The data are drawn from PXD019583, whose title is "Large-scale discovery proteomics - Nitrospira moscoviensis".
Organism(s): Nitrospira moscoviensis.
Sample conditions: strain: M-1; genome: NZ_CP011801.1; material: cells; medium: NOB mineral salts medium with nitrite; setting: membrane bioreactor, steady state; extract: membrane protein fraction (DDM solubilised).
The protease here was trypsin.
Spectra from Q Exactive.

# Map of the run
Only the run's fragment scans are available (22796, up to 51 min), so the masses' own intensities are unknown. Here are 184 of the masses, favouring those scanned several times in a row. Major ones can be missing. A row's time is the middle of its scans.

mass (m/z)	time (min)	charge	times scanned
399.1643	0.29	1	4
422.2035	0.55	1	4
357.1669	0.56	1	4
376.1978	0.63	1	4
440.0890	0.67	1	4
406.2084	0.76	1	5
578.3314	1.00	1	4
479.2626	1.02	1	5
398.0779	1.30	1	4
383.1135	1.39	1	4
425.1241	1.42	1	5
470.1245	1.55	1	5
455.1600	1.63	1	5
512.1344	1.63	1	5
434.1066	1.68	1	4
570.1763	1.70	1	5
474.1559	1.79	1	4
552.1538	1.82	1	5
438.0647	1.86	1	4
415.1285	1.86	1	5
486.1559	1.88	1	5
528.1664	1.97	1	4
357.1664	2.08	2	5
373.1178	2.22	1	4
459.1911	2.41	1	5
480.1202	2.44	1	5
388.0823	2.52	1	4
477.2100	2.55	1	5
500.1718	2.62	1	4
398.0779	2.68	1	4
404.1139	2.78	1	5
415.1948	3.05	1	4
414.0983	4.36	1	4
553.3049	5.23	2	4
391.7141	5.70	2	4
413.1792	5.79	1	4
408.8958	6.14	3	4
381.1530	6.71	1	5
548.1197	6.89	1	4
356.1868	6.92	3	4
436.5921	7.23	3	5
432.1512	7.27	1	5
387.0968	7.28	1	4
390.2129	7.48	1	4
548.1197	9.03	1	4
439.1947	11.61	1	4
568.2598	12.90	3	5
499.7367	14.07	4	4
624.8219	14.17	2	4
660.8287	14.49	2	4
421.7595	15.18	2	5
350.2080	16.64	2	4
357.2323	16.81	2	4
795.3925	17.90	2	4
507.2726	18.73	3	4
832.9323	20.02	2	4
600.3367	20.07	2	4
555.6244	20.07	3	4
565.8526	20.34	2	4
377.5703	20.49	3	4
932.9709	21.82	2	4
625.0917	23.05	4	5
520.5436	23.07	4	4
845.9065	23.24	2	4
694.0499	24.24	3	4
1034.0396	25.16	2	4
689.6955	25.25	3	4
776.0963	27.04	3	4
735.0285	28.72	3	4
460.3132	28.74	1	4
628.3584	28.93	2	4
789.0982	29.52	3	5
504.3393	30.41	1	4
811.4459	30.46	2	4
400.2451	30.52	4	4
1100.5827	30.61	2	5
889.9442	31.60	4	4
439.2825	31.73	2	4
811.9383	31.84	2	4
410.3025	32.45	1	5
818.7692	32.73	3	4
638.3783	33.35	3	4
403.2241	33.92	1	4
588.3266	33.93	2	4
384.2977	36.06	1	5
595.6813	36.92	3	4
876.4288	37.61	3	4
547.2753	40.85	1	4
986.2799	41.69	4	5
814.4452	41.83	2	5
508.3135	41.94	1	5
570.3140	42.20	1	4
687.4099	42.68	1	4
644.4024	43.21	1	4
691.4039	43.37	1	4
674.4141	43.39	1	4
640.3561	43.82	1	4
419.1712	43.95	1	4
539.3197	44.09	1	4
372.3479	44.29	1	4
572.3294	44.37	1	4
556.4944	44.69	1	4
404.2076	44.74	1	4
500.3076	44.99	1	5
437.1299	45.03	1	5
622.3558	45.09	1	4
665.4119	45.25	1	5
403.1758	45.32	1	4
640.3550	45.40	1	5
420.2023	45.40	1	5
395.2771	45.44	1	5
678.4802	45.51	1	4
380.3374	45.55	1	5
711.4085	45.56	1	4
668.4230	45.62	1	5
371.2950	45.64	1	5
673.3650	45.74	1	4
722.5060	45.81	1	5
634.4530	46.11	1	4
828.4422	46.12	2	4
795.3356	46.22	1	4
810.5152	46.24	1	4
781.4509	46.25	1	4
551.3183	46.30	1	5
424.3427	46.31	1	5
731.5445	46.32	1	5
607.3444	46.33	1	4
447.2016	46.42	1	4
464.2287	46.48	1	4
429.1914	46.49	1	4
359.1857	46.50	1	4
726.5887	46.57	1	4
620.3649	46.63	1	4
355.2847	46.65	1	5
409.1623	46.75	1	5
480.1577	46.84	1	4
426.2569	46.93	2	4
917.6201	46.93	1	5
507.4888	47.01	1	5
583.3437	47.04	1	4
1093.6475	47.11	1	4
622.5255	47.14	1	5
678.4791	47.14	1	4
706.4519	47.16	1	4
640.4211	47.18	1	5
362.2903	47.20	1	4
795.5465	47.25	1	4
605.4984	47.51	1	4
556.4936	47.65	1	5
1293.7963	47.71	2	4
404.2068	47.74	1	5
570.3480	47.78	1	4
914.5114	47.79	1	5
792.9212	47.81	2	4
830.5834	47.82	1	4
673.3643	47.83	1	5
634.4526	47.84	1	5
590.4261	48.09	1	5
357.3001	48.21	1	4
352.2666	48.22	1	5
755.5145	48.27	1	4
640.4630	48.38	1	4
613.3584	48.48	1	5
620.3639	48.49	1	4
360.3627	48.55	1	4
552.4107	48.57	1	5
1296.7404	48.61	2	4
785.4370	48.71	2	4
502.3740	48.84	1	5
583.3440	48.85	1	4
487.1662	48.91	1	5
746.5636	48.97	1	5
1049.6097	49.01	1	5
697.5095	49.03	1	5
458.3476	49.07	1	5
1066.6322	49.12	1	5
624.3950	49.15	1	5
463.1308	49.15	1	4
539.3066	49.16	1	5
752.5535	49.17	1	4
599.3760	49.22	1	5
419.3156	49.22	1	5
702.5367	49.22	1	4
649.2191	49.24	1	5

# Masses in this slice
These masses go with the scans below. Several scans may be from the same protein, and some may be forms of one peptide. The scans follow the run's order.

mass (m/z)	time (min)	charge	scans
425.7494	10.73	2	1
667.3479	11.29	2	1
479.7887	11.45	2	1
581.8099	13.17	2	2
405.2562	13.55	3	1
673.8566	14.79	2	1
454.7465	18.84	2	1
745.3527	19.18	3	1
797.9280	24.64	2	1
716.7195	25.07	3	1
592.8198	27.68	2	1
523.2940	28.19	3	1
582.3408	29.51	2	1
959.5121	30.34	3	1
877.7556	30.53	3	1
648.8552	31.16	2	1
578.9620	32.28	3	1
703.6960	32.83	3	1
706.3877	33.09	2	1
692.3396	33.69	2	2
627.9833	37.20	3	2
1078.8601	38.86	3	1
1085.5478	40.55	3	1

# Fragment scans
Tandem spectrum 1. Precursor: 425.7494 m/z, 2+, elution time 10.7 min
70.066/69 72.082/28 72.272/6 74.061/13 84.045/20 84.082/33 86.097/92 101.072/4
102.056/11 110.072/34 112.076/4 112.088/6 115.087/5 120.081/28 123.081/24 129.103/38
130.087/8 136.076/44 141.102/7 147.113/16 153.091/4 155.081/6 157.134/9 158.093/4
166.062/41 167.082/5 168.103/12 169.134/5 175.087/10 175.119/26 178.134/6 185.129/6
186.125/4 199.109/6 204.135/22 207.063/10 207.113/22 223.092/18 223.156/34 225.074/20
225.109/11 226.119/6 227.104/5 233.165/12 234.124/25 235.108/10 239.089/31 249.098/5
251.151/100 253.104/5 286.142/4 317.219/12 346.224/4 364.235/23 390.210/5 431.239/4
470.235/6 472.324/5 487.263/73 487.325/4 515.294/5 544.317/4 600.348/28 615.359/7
Best match: IHLPGASR
Certainty: near certain
Runners-up: none in contention
From: Holliday junction branch migration complex subunit RuvA (ruvA, A0A0K2G854)
Fragment assignments: 175.119 y1; 390.210 y4; 487.263 y5; 600.348 y6; 251.151 b2; 364.235 b3; 158.093 y1-NH3; 470.235 y5-NH3; 346.224 b3-H2O; 223.156 a2; 155.081 int PG; 226.119 int PGA; 70.066 immonium P; 86.097 immonium L/I; 110.072 immonium H; 112.088 immonium R-NH3

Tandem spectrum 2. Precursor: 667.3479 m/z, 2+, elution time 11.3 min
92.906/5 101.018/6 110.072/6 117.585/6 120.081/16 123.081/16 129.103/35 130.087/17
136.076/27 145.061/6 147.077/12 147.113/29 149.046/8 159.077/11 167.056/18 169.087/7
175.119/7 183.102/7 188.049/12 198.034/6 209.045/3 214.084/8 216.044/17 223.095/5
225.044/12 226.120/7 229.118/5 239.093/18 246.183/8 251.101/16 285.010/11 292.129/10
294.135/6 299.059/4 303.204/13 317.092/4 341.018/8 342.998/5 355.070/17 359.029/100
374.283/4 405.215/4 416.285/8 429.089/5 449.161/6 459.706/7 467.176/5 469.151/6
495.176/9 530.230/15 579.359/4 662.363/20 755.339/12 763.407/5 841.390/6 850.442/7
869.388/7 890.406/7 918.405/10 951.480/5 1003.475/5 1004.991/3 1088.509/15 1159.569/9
Best match: GRDSNPQYLGVK
Certainty: near certain
Runners-up: none in contention
From: Large ribosomal subunit protein bL27 (rpmA, A0A0K2G8Y6)
Fragment assignments: 147.113 y1; 246.183 y2; 303.204 y3; 416.285 y4; 530.230 b5; 755.339 b7; 918.405 b8; 459.706 b8^2+; 1088.509 b10; 129.103 y1-H2O; 130.087 y1-NH3; 890.406 a8; 405.215 int QYL; 136.076 immonium Y

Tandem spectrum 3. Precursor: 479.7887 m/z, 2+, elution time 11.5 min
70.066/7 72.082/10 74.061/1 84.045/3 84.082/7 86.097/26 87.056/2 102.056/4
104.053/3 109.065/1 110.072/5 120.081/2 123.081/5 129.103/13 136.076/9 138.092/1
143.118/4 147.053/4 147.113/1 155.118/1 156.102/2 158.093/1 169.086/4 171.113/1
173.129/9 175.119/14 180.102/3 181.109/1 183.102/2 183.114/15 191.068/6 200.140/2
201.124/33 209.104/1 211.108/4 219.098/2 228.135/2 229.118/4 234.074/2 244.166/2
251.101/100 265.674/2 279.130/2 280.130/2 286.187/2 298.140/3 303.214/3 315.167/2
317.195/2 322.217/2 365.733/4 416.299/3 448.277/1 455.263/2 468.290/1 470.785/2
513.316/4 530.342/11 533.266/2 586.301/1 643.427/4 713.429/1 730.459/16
Best match: EVSLNIKR
Certainty: near certain
Runners-up: none in contention
From: Small ribosomal subunit protein uS13 (rpsM, A0A0K2G9N0)
Fragment assignments: 175.119 y1; 303.214 y2; 416.299 y3; 530.342 y4; 265.674 y4^2+; 643.427 y5; 322.217 y5^2+; 730.459 y6; 365.733 y6^2+; 229.118 b2; 158.093 y1-NH3; 286.187 y2-NH3; 513.316 y4-NH3; 713.429 y6-NH3; 211.108 b2-H2O; 298.140 b3-H2O; 102.056 a1; 201.124 a2; 470.785 prec-H2O^2+; 315.167 int SLN; 72.082 immonium V; 84.045 immonium E-H2O; 84.082 immonium K-NH3; 86.097 immonium L/I; 87.056 immonium N

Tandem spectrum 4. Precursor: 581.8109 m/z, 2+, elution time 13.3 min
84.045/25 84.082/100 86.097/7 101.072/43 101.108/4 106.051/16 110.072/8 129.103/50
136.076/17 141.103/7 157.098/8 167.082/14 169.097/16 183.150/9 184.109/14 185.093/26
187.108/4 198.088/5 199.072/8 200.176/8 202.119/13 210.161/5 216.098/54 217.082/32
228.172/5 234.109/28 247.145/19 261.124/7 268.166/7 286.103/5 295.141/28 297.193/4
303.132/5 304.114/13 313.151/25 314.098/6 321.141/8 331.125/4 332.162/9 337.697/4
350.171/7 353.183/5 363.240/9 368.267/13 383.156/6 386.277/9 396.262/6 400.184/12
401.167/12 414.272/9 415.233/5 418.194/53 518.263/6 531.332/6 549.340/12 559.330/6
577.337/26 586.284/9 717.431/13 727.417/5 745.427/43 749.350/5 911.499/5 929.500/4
Best match: KVSVYPAPSQS
Certainty: near certain
Runners-up: none in contention
From: Large ribosomal subunit protein bL27 (rpmA, A0A0K2G8Y6)
Fragment assignments: 106.051 y1; 234.109 y2; 321.141 y3; 418.194 y4; 586.284 y6; 749.350 y7; 228.172 b2; 414.272 b4; 577.337 b5; 337.697 b6^2+; 745.427 b7; 216.098 y2-H2O; 217.082 y2-NH3; 303.132 y3-H2O; 304.114 y3-NH3; 400.184 y4-H2O; 401.167 y4-NH3; 210.161 b2-H2O; 297.193 b3-H2O; 396.262 b4-H2O; 559.330 b5-H2O; 727.417 b7-H2O; 911.499 b9-H2O; 101.108 a1; 200.176 a2; 386.277 a4; 549.340 a5; 717.431 a7; 141.103 int PA-CO; 157.098 int PS-CO; 167.082 int PS-H2O; 169.097 int PA; 185.093 int PS; 187.108 int VS; 261.124 int YP; 295.141 int PSQ-H2O; 313.151 int PSQ; 332.162 int YPA; 350.171 int SVY; 353.183 int PAPS; 84.045 immonium Q-NH3; 84.082 immonium K-NH3; 101.072 immonium Q; 136.076 immonium Y

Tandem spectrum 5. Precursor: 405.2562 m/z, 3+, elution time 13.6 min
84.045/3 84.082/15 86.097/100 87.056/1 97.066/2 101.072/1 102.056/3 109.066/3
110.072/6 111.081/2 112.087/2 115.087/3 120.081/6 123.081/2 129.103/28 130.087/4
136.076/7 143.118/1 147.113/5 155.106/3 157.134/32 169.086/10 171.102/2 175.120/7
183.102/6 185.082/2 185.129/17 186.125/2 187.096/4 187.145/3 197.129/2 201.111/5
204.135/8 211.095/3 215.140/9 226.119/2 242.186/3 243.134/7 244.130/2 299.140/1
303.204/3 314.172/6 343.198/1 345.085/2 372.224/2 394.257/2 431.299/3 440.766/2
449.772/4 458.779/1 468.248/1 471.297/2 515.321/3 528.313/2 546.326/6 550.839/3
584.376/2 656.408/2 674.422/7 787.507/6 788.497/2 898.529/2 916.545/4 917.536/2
Best match: IALELKDKVGK
Certainty: near certain
Runners-up: none in contention
From: Holliday junction branch migration complex subunit RuvA (ruvA, A0A0K2G854)
Fragment assignments: 147.113 y1; 204.135 y2; 303.204 y3; 431.299 y4; 546.326 y5; 674.422 y6; 787.507 y7; 394.257 y7^2+; 916.545 y8; 458.779 y8^2+; 515.321 y9^2+; 550.839 y10^2+; 185.129 b2; 129.103 y1-H2O; 130.087 y1-NH3; 186.125 y2-H2O; 528.313 y5-H2O; 656.408 y6-H2O; 449.772 y8-H2O^2+; 157.134 a2; 215.140 int LE-CO; 242.186 int LK; 243.134 int LE; 244.130 int KD; 314.172 int ALE; 343.198 int DKV; 372.224 int KDK; 471.297 int KDKV; 84.045 immonium E-H2O; 84.082 immonium K-NH3; 86.097 immonium L/I; 102.056 immonium E

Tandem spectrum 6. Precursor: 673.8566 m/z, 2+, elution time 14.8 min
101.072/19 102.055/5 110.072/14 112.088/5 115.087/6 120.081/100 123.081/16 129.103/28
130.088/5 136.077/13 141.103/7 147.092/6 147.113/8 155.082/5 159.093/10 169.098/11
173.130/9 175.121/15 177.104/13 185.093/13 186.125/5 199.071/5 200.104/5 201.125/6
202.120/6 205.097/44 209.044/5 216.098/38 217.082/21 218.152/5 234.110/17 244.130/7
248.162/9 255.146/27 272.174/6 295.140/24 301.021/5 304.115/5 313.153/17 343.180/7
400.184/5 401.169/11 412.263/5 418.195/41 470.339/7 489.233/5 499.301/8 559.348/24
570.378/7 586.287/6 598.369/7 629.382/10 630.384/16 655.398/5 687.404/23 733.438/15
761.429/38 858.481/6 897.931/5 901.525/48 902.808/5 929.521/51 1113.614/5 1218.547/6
Relative to scan 4, this peptide measures about 184.09 Da heavier. Shared peaks include scan 4's y2, y4 and y6. Shifted by that mass: that scan's b2 to 412.263 (b3 here), b4 to 598.369 (b5 here), b5 to 761.429 (b6 here), b7 to 929.521 (b8 here).
Best match: RK[Formyl]VSVYPAPSQS
Certainty: toss-up
Runners-up: [Formyl]-RKVSVYPAPSQS (long shot)
Same sequence; the site is what is uncertain.
From: Large ribosomal subunit protein bL27 (rpmA, A0A0K2G8Y6)
Fragment assignments, assuming the first: 234.110 y2; 418.195 y4; 489.233 y5; 586.287 y6; 412.263 b3; 499.301 b4; 598.369 b5; 761.429 b6; 858.481 b7; 929.521 b8; 1113.614 b10; 216.098 y2-H2O; 217.082 y2-NH3; 304.115 y3-NH3; 400.184 y4-H2O; 401.169 y4-NH3; 570.378 a5; 733.438 a6; 901.525 a8; 295.140 int PSQ-H2O; 313.153 int PSQ; 101.072 immonium Q; 112.088 immonium R-NH3; 136.077 immonium Y

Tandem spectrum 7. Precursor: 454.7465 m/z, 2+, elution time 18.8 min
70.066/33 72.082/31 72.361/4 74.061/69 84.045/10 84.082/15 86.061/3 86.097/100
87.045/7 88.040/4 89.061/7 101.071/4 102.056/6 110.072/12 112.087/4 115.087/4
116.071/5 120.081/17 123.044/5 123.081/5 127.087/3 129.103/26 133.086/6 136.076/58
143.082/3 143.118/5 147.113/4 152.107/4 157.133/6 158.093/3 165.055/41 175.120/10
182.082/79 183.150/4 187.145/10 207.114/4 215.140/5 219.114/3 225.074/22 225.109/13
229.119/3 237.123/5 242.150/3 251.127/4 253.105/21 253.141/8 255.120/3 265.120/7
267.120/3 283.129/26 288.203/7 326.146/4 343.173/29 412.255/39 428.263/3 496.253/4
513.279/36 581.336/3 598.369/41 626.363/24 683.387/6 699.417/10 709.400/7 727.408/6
Best match: RADIGLTY
Certainty: very likely
Runners-up: none in contention
From: Small ribosomal subunit protein uS13 (rpsM, A0A0K2G9N0)
Fragment assignments: 182.082 y1; 283.129 y2; 343.173 b3; 513.279 b5; 626.363 b6; 727.408 b7; 265.120 y2-H2O; 326.146 b3-NH3; 496.253 b5-NH3; 709.400 b7-H2O; 598.369 a6; 699.417 a7; 74.061 immonium T; 86.097 immonium L/I; 88.040 immonium D; 112.087 immonium R-NH3; 136.076 immonium Y

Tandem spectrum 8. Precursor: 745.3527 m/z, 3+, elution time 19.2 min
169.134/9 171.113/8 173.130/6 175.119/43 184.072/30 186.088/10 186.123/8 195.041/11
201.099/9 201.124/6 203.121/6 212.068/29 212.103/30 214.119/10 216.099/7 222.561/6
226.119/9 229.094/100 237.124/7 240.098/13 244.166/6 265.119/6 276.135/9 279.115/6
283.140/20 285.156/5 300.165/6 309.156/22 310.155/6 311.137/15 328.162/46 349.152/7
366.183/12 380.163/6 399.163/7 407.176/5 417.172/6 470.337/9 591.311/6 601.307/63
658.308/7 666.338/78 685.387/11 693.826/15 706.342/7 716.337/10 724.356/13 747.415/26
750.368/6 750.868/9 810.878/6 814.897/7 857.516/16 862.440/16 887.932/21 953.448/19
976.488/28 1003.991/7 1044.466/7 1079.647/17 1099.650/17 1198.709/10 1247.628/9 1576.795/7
Best match: NNVMFQIANHSDDSTVRER with an M+1 precursor
Certainty: near certain
Runners-up: none in contention
From: Lipoprotein (NITMOv2_4015, A0A0K2GHT1)
Fragment assignments: 175.119 y1; 747.415 y6; 862.440 y7; 658.308 y11^2+; 693.826 y12^2+; 750.368 y13^2+; 887.932 y15^2+; 953.448 y16^2+; 229.094 b2; 328.162 b3; 212.068 b2-NH3; 310.155 b3-H2O; 311.137 b3-NH3; 201.099 a2; 300.165 a3; 407.176 int MFQ; 750.868 y13^2+ M+1

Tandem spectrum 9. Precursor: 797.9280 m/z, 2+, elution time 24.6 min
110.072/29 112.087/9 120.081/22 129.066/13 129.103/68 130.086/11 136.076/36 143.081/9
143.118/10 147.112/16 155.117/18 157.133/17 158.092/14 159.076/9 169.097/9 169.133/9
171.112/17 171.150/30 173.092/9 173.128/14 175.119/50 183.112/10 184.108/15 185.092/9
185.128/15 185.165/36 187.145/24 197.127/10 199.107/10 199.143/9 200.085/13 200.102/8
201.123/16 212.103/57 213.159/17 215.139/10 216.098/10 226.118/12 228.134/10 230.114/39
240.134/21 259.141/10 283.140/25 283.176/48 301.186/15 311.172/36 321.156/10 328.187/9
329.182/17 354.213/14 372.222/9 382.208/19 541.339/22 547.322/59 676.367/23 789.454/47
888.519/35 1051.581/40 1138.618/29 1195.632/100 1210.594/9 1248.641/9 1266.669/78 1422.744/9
Best match: AGTVAGSYVLEGTITR
Certainty: near certain
Runners-up: none in contention
From: Translation initiation factor IF-2 (infB, A0A0K2GJQ7)
Fragment assignments: 175.119 y1; 547.322 y5; 676.367 y6; 789.454 y7; 888.519 y8; 1051.581 y9; 1138.618 y10; 1195.632 y11; 1266.669 y12; 129.066 b2; 230.114 b3; 329.182 b4; 158.092 y1-NH3; 259.141 y2-NH3; 372.222 y3-NH3; 212.103 b3-H2O; 311.172 b4-H2O; 382.208 b5-H2O; 301.186 a4; 143.118 int VA-CO; 159.076 int GT; 171.112 int VA; 173.128 int TV-CO; 183.112 int TV-H2O; 185.165 int VL-CO; 187.145 int TI-CO; 197.127 int TI-H2O; 201.123 int TV; 213.159 int VL; 215.139 int TI; 216.098 int AGS; 228.134 int VAG; 112.087 immonium R-NH3; 136.076 immonium Y

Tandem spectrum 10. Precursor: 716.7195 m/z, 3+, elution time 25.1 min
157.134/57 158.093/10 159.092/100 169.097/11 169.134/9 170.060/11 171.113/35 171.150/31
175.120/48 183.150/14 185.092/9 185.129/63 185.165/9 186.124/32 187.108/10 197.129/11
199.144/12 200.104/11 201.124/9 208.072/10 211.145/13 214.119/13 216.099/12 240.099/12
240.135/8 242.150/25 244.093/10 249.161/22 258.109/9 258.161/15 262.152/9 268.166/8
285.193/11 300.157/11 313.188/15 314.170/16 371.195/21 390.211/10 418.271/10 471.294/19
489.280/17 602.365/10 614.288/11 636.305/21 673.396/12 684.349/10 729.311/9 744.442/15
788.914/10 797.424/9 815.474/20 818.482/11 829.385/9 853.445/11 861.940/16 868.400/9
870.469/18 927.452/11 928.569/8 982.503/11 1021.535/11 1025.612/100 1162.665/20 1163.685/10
Best match: LAAGLEQSSEHPLAAAIVSGAR
Certainty: near certain
Runners-up: none in contention
From: P-type copper-exporting ATPase (actP, A0A0K2GE73)
Fragment assignments: 175.120 y1; 390.211 y4; 489.280 y5; 602.365 y6; 673.396 y7; 744.442 y8; 815.474 y9; 928.569 y10; 1025.612 y11; 1162.665 y12; 797.424 y16^2+; 861.940 y17^2+; 982.503 y20^2+; 185.129 b2; 313.188 b4; 158.093 y1-NH3; 788.914 y16-NH3^2+; 157.134 a2; 285.193 a4; 200.104 int AAG; 214.119 int AAA; 216.099 int SGA; 300.157 int GLE; 371.195 int LEQ
Looks chimeric with: GIAVDQNDGSVYVVDMGNHR/3 at m/z 716.01, with 171.113 b2; 242.150 b3; 614.288 y5; 729.311 y6; 927.452 y8

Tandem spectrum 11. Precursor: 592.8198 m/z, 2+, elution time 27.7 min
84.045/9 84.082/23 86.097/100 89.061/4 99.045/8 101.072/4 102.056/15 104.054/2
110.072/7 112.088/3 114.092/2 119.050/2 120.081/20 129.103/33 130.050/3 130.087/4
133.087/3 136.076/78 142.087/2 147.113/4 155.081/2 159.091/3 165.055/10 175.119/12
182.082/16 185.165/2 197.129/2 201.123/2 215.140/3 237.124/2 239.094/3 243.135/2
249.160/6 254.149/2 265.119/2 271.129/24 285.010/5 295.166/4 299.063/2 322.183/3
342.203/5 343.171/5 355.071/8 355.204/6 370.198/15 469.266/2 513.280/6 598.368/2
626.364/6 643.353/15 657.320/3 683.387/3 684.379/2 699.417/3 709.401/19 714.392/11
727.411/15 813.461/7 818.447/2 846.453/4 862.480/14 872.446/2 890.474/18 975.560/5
Relative to scan 7, the neutral mass is about 276.15 Da heavier. Shared peaks include that scan's b3, b5, b6, b7 and y1.
Best match: RADIGLTYIY
Certainty: near certain
Runners-up: none in contention
From: Small ribosomal subunit protein uS13 (rpsM, A0A0K2G9N0)
Fragment assignments: 182.082 y1; 295.166 y2; 343.171 b3; 513.280 b5; 626.364 b6; 727.411 b7; 890.474 b8; 709.401 b7-H2O; 355.204 b7-H2O^2+; 598.368 a6; 699.417 a7; 862.480 a8; 197.129 int LT-H2O; 215.140 int LT; 237.124 int TY-CO; 265.119 int TY; 86.097 immonium L/I; 112.088 immonium R-NH3; 136.076 immonium Y

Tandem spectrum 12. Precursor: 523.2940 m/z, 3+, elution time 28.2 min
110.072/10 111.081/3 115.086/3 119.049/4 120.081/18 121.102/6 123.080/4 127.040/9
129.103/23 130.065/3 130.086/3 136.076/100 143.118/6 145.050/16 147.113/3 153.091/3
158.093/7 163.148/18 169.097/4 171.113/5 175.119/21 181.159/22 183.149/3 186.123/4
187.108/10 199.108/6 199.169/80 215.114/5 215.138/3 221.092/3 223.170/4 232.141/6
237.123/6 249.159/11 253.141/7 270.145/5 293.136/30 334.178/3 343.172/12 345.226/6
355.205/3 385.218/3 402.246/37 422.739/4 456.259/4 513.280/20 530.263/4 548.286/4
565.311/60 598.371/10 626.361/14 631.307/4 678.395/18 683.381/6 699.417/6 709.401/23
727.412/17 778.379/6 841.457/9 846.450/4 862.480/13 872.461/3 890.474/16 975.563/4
Compared with scan 11, this peptide measures about 383.24 Da heavier. The peaks in common include that scan's b3, b5, b6, b7 and b8. Moved by the same mass: that scan's y1 to 565.311 (y5 here), y2 to 678.395 (y6 here).
Best match: RADIGLTYIYGIGR
Certainty: near certain
Runners-up: none in contention
From: Small ribosomal subunit protein uS13 (rpsM, A0A0K2G9N0)
Fragment assignments: 175.119 y1; 232.141 y2; 345.226 y3; 402.246 y4; 565.311 y5; 678.395 y6; 841.457 y7; 343.172 b3; 456.259 b4; 513.280 b5; 626.361 b6; 727.412 b7; 890.474 b8; 158.093 y1-NH3; 215.114 y2-NH3; 385.218 y4-NH3; 548.286 y5-NH3; 709.401 b7-H2O; 355.205 b7-H2O^2+; 872.461 b8-H2O; 598.371 a6; 699.417 a7; 862.480 a8; 143.118 int IG-CO; 171.113 int IG; 215.138 int LT; 221.092 int YG; 334.178 int IYG; 136.076 immonium Y

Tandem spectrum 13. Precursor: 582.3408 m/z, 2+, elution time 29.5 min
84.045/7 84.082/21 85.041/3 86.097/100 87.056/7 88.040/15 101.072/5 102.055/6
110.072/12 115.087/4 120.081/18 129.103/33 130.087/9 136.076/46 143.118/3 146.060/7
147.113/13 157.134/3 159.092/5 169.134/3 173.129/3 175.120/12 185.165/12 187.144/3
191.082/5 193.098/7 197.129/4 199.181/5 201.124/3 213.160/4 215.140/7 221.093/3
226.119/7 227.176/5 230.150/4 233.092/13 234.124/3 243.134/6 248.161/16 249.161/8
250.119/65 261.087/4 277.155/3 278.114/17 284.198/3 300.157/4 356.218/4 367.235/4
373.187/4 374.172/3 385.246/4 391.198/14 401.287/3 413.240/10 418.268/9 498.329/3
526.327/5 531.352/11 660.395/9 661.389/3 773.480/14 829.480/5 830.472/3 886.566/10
Best match: NYLLELGITK
Certainty: near certain
Runners-up: none in contention
From: Peptidoglycan-associated lipoprotein (pal, A0A0K2GBE8)
Fragment assignments: 147.113 y1; 248.161 y2; 418.268 y4; 531.352 y5; 660.395 y6; 773.480 y7; 886.566 y8; 278.114 b2; 391.198 b3; 129.103 y1-H2O; 130.087 y1-NH3; 230.150 y2-H2O; 261.087 b2-NH3; 373.187 b3-H2O; 374.172 b3-NH3; 87.056 a1; 250.119 a2; 187.144 int IT-CO; 197.129 int IT-H2O; 199.181 int LL-CO; 215.140 int IT; 227.176 int LL; 243.134 int LE; 249.161 int YL-CO; 277.155 int YL; 284.198 int LGI; 300.157 int ELG; 356.218 int LLE; 385.246 int LGIT; 413.240 int LELG; 84.045 immonium E-H2O; 84.082 immonium K-NH3; 86.097 immonium L/I; 102.055 immonium E; 136.076 immonium Y

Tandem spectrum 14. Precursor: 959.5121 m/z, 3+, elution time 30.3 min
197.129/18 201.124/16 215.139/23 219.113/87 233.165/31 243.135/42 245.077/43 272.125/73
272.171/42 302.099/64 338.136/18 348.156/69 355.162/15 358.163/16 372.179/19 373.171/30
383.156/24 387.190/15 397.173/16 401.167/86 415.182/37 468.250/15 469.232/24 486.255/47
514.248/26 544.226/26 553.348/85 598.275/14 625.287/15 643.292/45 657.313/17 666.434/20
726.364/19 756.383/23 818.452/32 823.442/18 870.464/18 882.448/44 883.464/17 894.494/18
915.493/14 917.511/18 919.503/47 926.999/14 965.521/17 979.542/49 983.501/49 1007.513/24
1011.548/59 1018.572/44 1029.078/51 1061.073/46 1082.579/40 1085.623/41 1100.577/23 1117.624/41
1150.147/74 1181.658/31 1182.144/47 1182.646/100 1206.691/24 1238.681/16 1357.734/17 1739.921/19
Best match: VGDEIEIVGLRPTQSTVVTGVEM[Oxidation]FRK
Certainty: very likely
Runners-up: none in contention
From: Elongation factor Tu (tufB, A0A0K2G9S8)
Fragment assignments: 726.364 y5; 882.448 y7; 983.501 y8; 1082.579 y9; 1011.548 y18^2+; 1061.073 y19^2+; 1117.624 y20^2+; 1182.144 y21^2+; 1238.681 y22^2+; 272.125 b3; 401.167 b4; 514.248 b5; 643.292 b6; 756.383 b7; 1181.658 b11; 818.452 y7-CH4SO; 919.503 y8-CH4SO; 1018.572 y9-CH4SO; 979.542 y18-CH4SO^2+; 1029.078 y19-CH4SO^2+; 1085.623 y20-CH4SO^2+; 1150.147 y21-CH4SO^2+; 1206.691 y22-CH4SO^2+; 383.156 b4-H2O; 625.287 b6-H2O; 373.171 a4; 486.255 a5; 302.099 int GDE; 358.163 int DEI; 372.179 int EIE; 387.190 int TGVE; 415.182 int GDEI; 1182.646 y21^2+ M+1

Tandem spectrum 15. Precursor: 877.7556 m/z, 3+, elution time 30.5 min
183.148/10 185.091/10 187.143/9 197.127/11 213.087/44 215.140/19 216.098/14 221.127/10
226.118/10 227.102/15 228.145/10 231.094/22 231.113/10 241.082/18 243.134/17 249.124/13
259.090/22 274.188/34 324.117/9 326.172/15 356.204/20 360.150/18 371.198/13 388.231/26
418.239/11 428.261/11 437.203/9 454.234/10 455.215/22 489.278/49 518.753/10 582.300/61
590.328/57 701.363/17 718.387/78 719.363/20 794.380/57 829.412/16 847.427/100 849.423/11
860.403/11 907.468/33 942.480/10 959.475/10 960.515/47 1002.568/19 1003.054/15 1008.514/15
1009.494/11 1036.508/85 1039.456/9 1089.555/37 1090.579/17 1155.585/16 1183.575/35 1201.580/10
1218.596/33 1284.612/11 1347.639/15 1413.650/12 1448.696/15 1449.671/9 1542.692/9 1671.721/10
Best match: ARQPEPDLEFTEEELEQTTNVR
Certainty: near certain
Runners-up: none in contention
From: Uncharacterized protein (NITMOv2_1429, A0A0K2GA59)
Fragment assignments: 274.188 y2; 388.231 y3; 489.278 y4; 590.328 y5; 718.387 y6; 847.427 y7; 960.515 y8; 1089.555 y9; 1218.596 y10; 1347.639 y11; 1448.696 y12; 228.145 b2; 356.204 b3; 582.300 b5; 794.380 b7; 907.468 b8; 454.234 b8^2+; 1036.508 b9; 518.753 b9^2+; 1183.575 b10; 1284.612 b11; 1413.650 b12; 1542.692 b13; 371.198 y3-NH3; 701.363 y6-NH3; 829.412 y7-H2O; 1201.580 y10-NH3; 1008.514 a9; 1155.585 a10; 185.091 int PD-CO; 213.087 int PD; 215.140 int LE-CO; 216.098 int TN; 221.127 int FT-CO; 226.118 int QP; 227.102 int PE; 231.113 int FT-H2O; 241.082 int EE-H2O; 243.134 int LE; 249.124 int FT; 259.090 int EE; 326.172 int PDL; 455.215 int EPDL

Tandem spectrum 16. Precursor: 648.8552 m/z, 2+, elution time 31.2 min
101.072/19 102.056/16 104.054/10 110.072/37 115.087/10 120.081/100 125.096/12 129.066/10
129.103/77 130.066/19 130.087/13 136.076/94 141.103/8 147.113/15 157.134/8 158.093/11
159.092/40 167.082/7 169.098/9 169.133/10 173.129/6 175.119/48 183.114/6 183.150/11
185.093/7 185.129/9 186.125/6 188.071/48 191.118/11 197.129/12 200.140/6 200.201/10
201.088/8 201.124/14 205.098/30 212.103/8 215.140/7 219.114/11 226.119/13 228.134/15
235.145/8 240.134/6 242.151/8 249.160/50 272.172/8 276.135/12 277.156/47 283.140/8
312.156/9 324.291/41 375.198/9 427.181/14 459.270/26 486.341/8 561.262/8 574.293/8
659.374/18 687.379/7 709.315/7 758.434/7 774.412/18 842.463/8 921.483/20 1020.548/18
Best match: IYVFSLDGNLR
Certainty: near certain
Runners-up: none in contention
From: HlyC/CorC family transporter (NITMOv2_2300, A0A0K2GCM9)
Fragment assignments: 175.119 y1; 459.270 y4; 574.293 y5; 687.379 y6; 774.412 y7; 921.483 y8; 1020.548 y9; 277.156 b2; 158.093 y1-NH3; 249.160 a2; 120.081 immonium F; 136.076 immonium Y

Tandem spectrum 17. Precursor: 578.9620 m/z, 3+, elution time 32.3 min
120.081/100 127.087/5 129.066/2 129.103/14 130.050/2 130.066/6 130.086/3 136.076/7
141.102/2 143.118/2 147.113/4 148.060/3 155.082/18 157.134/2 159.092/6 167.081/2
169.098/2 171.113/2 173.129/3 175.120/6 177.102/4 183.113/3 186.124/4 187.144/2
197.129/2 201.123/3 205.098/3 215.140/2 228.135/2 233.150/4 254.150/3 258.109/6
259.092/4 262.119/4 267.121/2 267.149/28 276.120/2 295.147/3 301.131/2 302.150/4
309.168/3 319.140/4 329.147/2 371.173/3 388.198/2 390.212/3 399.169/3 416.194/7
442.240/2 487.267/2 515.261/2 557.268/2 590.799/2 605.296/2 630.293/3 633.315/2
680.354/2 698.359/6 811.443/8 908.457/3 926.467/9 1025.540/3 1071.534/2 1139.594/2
Best match: FFPGFNVDLGRDHTL
Certainty: very likely
Runners-up: none in contention
From: Large ribosomal subunit protein bL27 (rpmA, A0A0K2G8Y6)
Fragment assignments: 233.150 y2; 698.359 y6; 811.443 y7; 926.467 y8; 1025.540 y9; 295.147 b2; 215.140 y2-H2O; 680.354 y6-H2O; 908.457 y8-H2O; 267.149 a2; 127.087 int PG-CO; 143.118 int LG-CO; 155.082 int PG; 171.113 int LG; 177.102 int GF-CO; 205.098 int GF; 262.119 int FN; 302.150 int FPG; 319.140 int GFN; 329.147 int NVD; 416.194 int PGFN; 442.240 int DLGR; 515.261 int PGFNV; 630.293 int PGFNVD; 120.081 immonium F

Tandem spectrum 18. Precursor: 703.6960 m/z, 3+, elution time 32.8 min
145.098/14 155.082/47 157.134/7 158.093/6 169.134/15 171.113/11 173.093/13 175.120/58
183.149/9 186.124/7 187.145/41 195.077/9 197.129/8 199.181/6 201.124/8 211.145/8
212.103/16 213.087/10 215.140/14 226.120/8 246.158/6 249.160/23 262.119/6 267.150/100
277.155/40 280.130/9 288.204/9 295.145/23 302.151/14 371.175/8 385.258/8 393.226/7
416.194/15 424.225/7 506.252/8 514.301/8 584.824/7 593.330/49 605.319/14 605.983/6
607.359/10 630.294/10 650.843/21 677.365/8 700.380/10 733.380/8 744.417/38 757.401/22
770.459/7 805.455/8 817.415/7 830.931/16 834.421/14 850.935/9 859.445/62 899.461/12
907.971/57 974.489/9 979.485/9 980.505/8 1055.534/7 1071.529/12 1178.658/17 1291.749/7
Best match: FFPGFNVDLGRDHTLFAR
Certainty: near certain
Runners-up: none in contention
From: Large ribosomal subunit protein bL27 (rpmA, A0A0K2G8Y6)
Fragment assignments: 175.120 y1; 246.158 y2; 393.226 y3; 607.359 y5; 744.417 y6; 859.445 y7; 593.330 y10^2+; 650.843 y11^2+; 700.380 y12^2+; 757.401 y13^2+; 830.931 y14^2+; 907.971 y16^2+; 295.145 b2; 158.093 y1-NH3; 1055.534 y9-NH3; 850.935 y15-NH3^2+; 899.461 y16-NH3^2+; 267.150 a2; 155.082 int PG; 171.113 int LG; 187.145 int TL-CO; 197.129 int TL-H2O; 215.140 int TL; 262.119 int FN; 302.151 int FPG; 416.194 int PGFN; 630.294 int PGFNVD

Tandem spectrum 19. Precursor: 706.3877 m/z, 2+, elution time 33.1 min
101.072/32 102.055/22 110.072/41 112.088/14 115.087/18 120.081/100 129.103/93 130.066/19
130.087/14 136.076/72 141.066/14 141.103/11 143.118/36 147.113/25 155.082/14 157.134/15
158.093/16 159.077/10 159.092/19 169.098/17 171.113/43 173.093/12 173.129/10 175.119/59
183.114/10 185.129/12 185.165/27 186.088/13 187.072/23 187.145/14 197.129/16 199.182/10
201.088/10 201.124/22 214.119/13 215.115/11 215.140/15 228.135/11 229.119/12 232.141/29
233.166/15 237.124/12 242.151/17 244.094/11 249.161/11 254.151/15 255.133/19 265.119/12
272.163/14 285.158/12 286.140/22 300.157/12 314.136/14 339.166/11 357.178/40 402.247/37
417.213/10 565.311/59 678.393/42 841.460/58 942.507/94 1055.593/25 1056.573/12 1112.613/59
Compared with scan 12, this peptide measures about 156.10 Da lighter. Shared peaks include scan 12's y1, y2, y4, y5, y6 and y7. Moved by the same mass: that scan's b3 to 187.072 (b2 here), b4 to 300.157 (b3 here), b5 to 357.178 (b4 here).
Best match: ADIGLTYIYGIGR
Certainty: near certain
Runners-up: none in contention
From: Small ribosomal subunit protein uS13 (rpsM, A0A0K2G9N0)
Fragment assignments: 175.119 y1; 232.141 y2; 402.247 y4; 565.311 y5; 678.393 y6; 841.460 y7; 942.507 y8; 1055.593 y9; 1112.613 y10; 187.072 b2; 300.157 b3; 357.178 b4; 158.093 y1-NH3; 215.115 y2-NH3; 339.166 b4-H2O; 159.077 a2; 272.163 a3; 143.118 int IG-CO; 171.113 int IG; 187.145 int LT-CO; 197.129 int LT-H2O; 201.124 int DI-CO; 215.140 int LT; 228.135 int GIG; 229.119 int DI; 237.124 int TY-CO; 265.119 int TY; 286.140 int DIG; 112.088 immonium R-NH3; 136.076 immonium Y

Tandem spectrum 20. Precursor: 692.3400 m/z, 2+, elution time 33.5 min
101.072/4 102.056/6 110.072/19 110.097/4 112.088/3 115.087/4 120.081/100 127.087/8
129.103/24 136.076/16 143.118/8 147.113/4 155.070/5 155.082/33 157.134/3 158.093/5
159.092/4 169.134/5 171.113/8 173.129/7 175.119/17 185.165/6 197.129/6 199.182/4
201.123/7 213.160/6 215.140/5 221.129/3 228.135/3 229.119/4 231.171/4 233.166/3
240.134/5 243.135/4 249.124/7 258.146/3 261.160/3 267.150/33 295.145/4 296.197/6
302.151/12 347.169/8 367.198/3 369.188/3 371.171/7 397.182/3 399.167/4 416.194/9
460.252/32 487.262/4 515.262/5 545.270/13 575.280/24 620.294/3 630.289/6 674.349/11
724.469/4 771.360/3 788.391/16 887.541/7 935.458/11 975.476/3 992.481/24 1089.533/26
Relative to scan 17, this peptide measures about 351.20 Da lighter. Shared peaks include that scan's b2. Moved by the same mass: scan 17's y6 to 347.169 (y3 here), y7 to 460.252 (y4 here), y8 to 575.280 (y5 here), y9 to 674.349 (y6 here).
Best match: FFPGFNVDLGRD
Certainty: near certain
Runners-up: none in contention
From: Large ribosomal subunit protein bL27 (rpmA, A0A0K2G8Y6)
Fragment assignments: 347.169 y3; 460.252 y4; 575.280 y5; 674.349 y6; 788.391 y7; 935.458 y8; 992.481 y9; 1089.533 y10; 545.270 y10^2+; 295.145 b2; 771.360 y7-NH3; 267.150 a2; 127.087 int PG-CO; 143.118 int LG-CO; 155.082 int PG; 171.113 int LG; 201.123 int DL-CO; 229.119 int DL; 302.151 int FPG; 416.194 int PGFN; 515.262 int PGFNV; 630.289 int PGFNVD; 112.088 immonium R-NH3; 120.081 immonium F

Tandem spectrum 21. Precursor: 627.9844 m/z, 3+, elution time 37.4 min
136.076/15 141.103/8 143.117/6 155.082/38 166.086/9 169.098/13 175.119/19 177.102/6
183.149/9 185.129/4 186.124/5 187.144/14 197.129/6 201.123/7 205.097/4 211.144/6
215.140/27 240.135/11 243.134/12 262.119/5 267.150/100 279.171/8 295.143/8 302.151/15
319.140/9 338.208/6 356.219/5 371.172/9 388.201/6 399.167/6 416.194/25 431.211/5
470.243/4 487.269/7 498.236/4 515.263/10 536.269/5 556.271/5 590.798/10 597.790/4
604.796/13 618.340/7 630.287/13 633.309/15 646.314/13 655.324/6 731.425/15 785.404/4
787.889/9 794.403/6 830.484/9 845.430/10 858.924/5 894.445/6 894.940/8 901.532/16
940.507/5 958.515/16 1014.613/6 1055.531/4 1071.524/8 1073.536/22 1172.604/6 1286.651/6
Compared with scan 17, the neutral mass is about 147.07 Da heavier. The peaks in common include scan 17's b2. Shifted by that mass: that scan's y6 to 845.430 (y7 here), y7 to 958.515 (y8 here), y8 to 1073.536 (y9 here), y9 to 1172.604 (y10 here).
Best match: FFPGFNVDLGRDHTLF
Certainty: near certain
Runners-up: none in contention
From: Large ribosomal subunit protein bL27 (rpmA, A0A0K2G8Y6)
Fragment assignments: 166.086 y1; 279.171 y2; 845.430 y7; 958.515 y8; 1073.536 y9; 1172.604 y10; 1286.651 y11; 794.403 y14^2+; 295.143 b2; 858.924 b15^2+; 940.507 y8-H2O; 1055.531 y9-H2O; 785.404 y14-H2O^2+; 431.211 b4-H2O; 267.150 a2; 302.151 int FPG; 319.140 int GFN; 416.194 int PGFN; 515.263 int PGFNV; 630.287 int PGFNVD

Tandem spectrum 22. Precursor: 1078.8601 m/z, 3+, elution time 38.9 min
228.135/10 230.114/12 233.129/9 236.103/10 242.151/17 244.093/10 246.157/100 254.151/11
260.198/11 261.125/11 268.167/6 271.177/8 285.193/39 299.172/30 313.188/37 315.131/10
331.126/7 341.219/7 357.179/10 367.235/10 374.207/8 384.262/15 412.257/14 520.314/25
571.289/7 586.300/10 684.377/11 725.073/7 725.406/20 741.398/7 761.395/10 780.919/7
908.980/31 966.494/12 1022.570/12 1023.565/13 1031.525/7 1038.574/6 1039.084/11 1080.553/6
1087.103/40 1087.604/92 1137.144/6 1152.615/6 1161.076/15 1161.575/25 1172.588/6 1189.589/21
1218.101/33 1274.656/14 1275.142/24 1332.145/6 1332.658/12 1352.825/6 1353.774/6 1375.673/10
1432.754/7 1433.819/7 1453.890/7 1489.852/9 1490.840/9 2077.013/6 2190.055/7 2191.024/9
Best match: AVADQSDLGGPYEDAWSALVNLGYRPQDAR
Certainty: very likely
Runners-up: none in contention
From: Holliday junction branch migration complex subunit RuvA (ruvA, A0A0K2G854)
Fragment assignments: 246.157 y2; 586.300 y5; 908.980 y16^2+; 966.494 y17^2+; 1161.076 y20^2+; 1218.101 y22^2+; 1274.656 y23^2+; 1332.145 y24^2+; 1375.673 y25^2+; 242.151 b3; 357.179 b4; 1172.588 y10-NH3; 228.135 int LGG; 315.131 int ADQ; 331.126 int DQS; 1161.575 y20^2+ M+1

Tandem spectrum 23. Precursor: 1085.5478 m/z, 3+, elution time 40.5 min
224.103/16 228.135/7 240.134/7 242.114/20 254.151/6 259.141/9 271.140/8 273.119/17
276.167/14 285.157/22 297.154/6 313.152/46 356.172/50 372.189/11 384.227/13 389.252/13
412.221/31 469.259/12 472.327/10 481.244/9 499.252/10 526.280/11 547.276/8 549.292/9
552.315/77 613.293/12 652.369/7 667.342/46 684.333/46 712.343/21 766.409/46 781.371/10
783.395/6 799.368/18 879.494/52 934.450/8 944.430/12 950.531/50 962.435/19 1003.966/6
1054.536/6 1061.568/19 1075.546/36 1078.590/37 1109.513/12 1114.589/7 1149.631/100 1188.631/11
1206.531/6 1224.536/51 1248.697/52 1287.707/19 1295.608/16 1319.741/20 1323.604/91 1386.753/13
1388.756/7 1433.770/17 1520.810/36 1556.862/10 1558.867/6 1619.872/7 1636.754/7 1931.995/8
Best match: AHFLGGESYFDVPSGAVSNAVAQALVDYLTR
Certainty: near certain
Runners-up: none in contention
From: Lipoprotein (NITMOv2_4015, A0A0K2GHT1)
Fragment assignments: 276.167 y2; 389.252 y3; 552.315 y4; 667.342 y5; 766.409 y6; 879.494 y7; 950.531 y8; 1078.590 y9; 1149.631 y10; 1248.697 y11; 1319.741 y12; 1433.770 y13; 1520.810 y14; 1619.872 y15; 356.172 b3; 469.259 b4; 526.280 b5; 712.343 b7; 799.368 b8; 962.435 b9; 1109.513 b10; 1224.536 b11; 1323.604 b12; 1003.966 b20^2+; 259.141 y2-NH3; 1061.568 y9-NH3; 781.371 b8-H2O; 944.430 b9-H2O; 1206.531 b11-H2O; 1295.608 a12; 224.103 int PSG-H2O; 228.135 int LGG; 242.114 int PSG; 271.140 int AQA; 273.119 int SNA; 285.157 int NAV; 313.152 int PSGA; 372.189 int AVSN; 384.227 int AQAL; 412.221 int PSGAV; 499.252 int PSGAVS

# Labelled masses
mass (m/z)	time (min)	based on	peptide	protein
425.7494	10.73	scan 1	IHLPGASR	ruvA
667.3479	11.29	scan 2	GRDSNPQYLGVK	rpmA
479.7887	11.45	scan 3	EVSLNIKR	rpsM
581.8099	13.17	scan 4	KVSVYPAPSQS	rpmA
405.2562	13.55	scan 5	IALELKDKVGK	ruvA
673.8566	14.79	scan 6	RK[Formyl]VSVYPAPSQS (site uncertain)	rpmA
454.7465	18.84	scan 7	RADIGLTY	rpsM
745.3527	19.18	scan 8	NNVMFQIANHSDDSTVRER with an M+1 precursor	Lipoprotein (A0A0K2GHT1)
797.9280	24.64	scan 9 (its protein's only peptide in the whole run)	AGTVAGSYVLEGTITR	infB (rests on one peptide)
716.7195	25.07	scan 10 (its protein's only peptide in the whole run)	LAAGLEQSSEHPLAAAIVSGAR	actP (rests on one peptide)
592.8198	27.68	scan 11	RADIGLTYIY	rpsM
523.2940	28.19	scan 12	RADIGLTYIYGIGR	rpsM
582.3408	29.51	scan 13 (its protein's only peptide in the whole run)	NYLLELGITK	pal (rests on one peptide)
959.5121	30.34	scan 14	VGDEIEIVGLRPTQSTVVTGVEM[Oxidation]FRK	tufB
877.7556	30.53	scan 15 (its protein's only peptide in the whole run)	ARQPEPDLEFTEEELEQTTNVR	Uncharacterized protein (A0A0K2GA59) (rests on one peptide)
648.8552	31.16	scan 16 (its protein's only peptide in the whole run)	IYVFSLDGNLR	HlyC/CorC family transporter (A0A0K2GCM9) (rests on one peptide)
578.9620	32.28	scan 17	FFPGFNVDLGRDHTL	rpmA
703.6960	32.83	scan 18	FFPGFNVDLGRDHTLFAR	rpmA
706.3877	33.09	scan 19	ADIGLTYIYGIGR	rpsM
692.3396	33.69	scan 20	FFPGFNVDLGRD	rpmA
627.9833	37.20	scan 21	FFPGFNVDLGRDHTLF	rpmA
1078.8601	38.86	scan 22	AVADQSDLGGPYEDAWSALVNLGYRPQDAR	ruvA
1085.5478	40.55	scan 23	AHFLGGESYFDVPSGAVSNAVAQALVDYLTR	Lipoprotein (A0A0K2GHT1)

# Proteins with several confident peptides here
- Scans 1, 5 and 22: 3 peptides of Holliday junction branch migration complex subunit RuvA (ruvA, A0A0K2G854). These scans cover residues 124-172 of its 202 residues.
- Scans 2, 4, 6, 17, 18, 20 and 21: 7 peptides of Large ribosomal subunit protein bL27 (rpmA, A0A0K2G8Y6). These scans cover residues 13-24, 45-62 and 76-87 of its 87 residues.
- Scans 3, 7, 11, 12 and 19: 5 peptides of Small ribosomal subunit protein uS13 (rpsM, A0A0K2G9N0). These scans cover residues 14-27 and 73-80 of its 130 residues.
- Scans 8 and 23: 2 peptides of Lipoprotein (NITMOv2_4015, A0A0K2GHT1). These scans cover residues 65-95 and 139-157 of its 203 residues.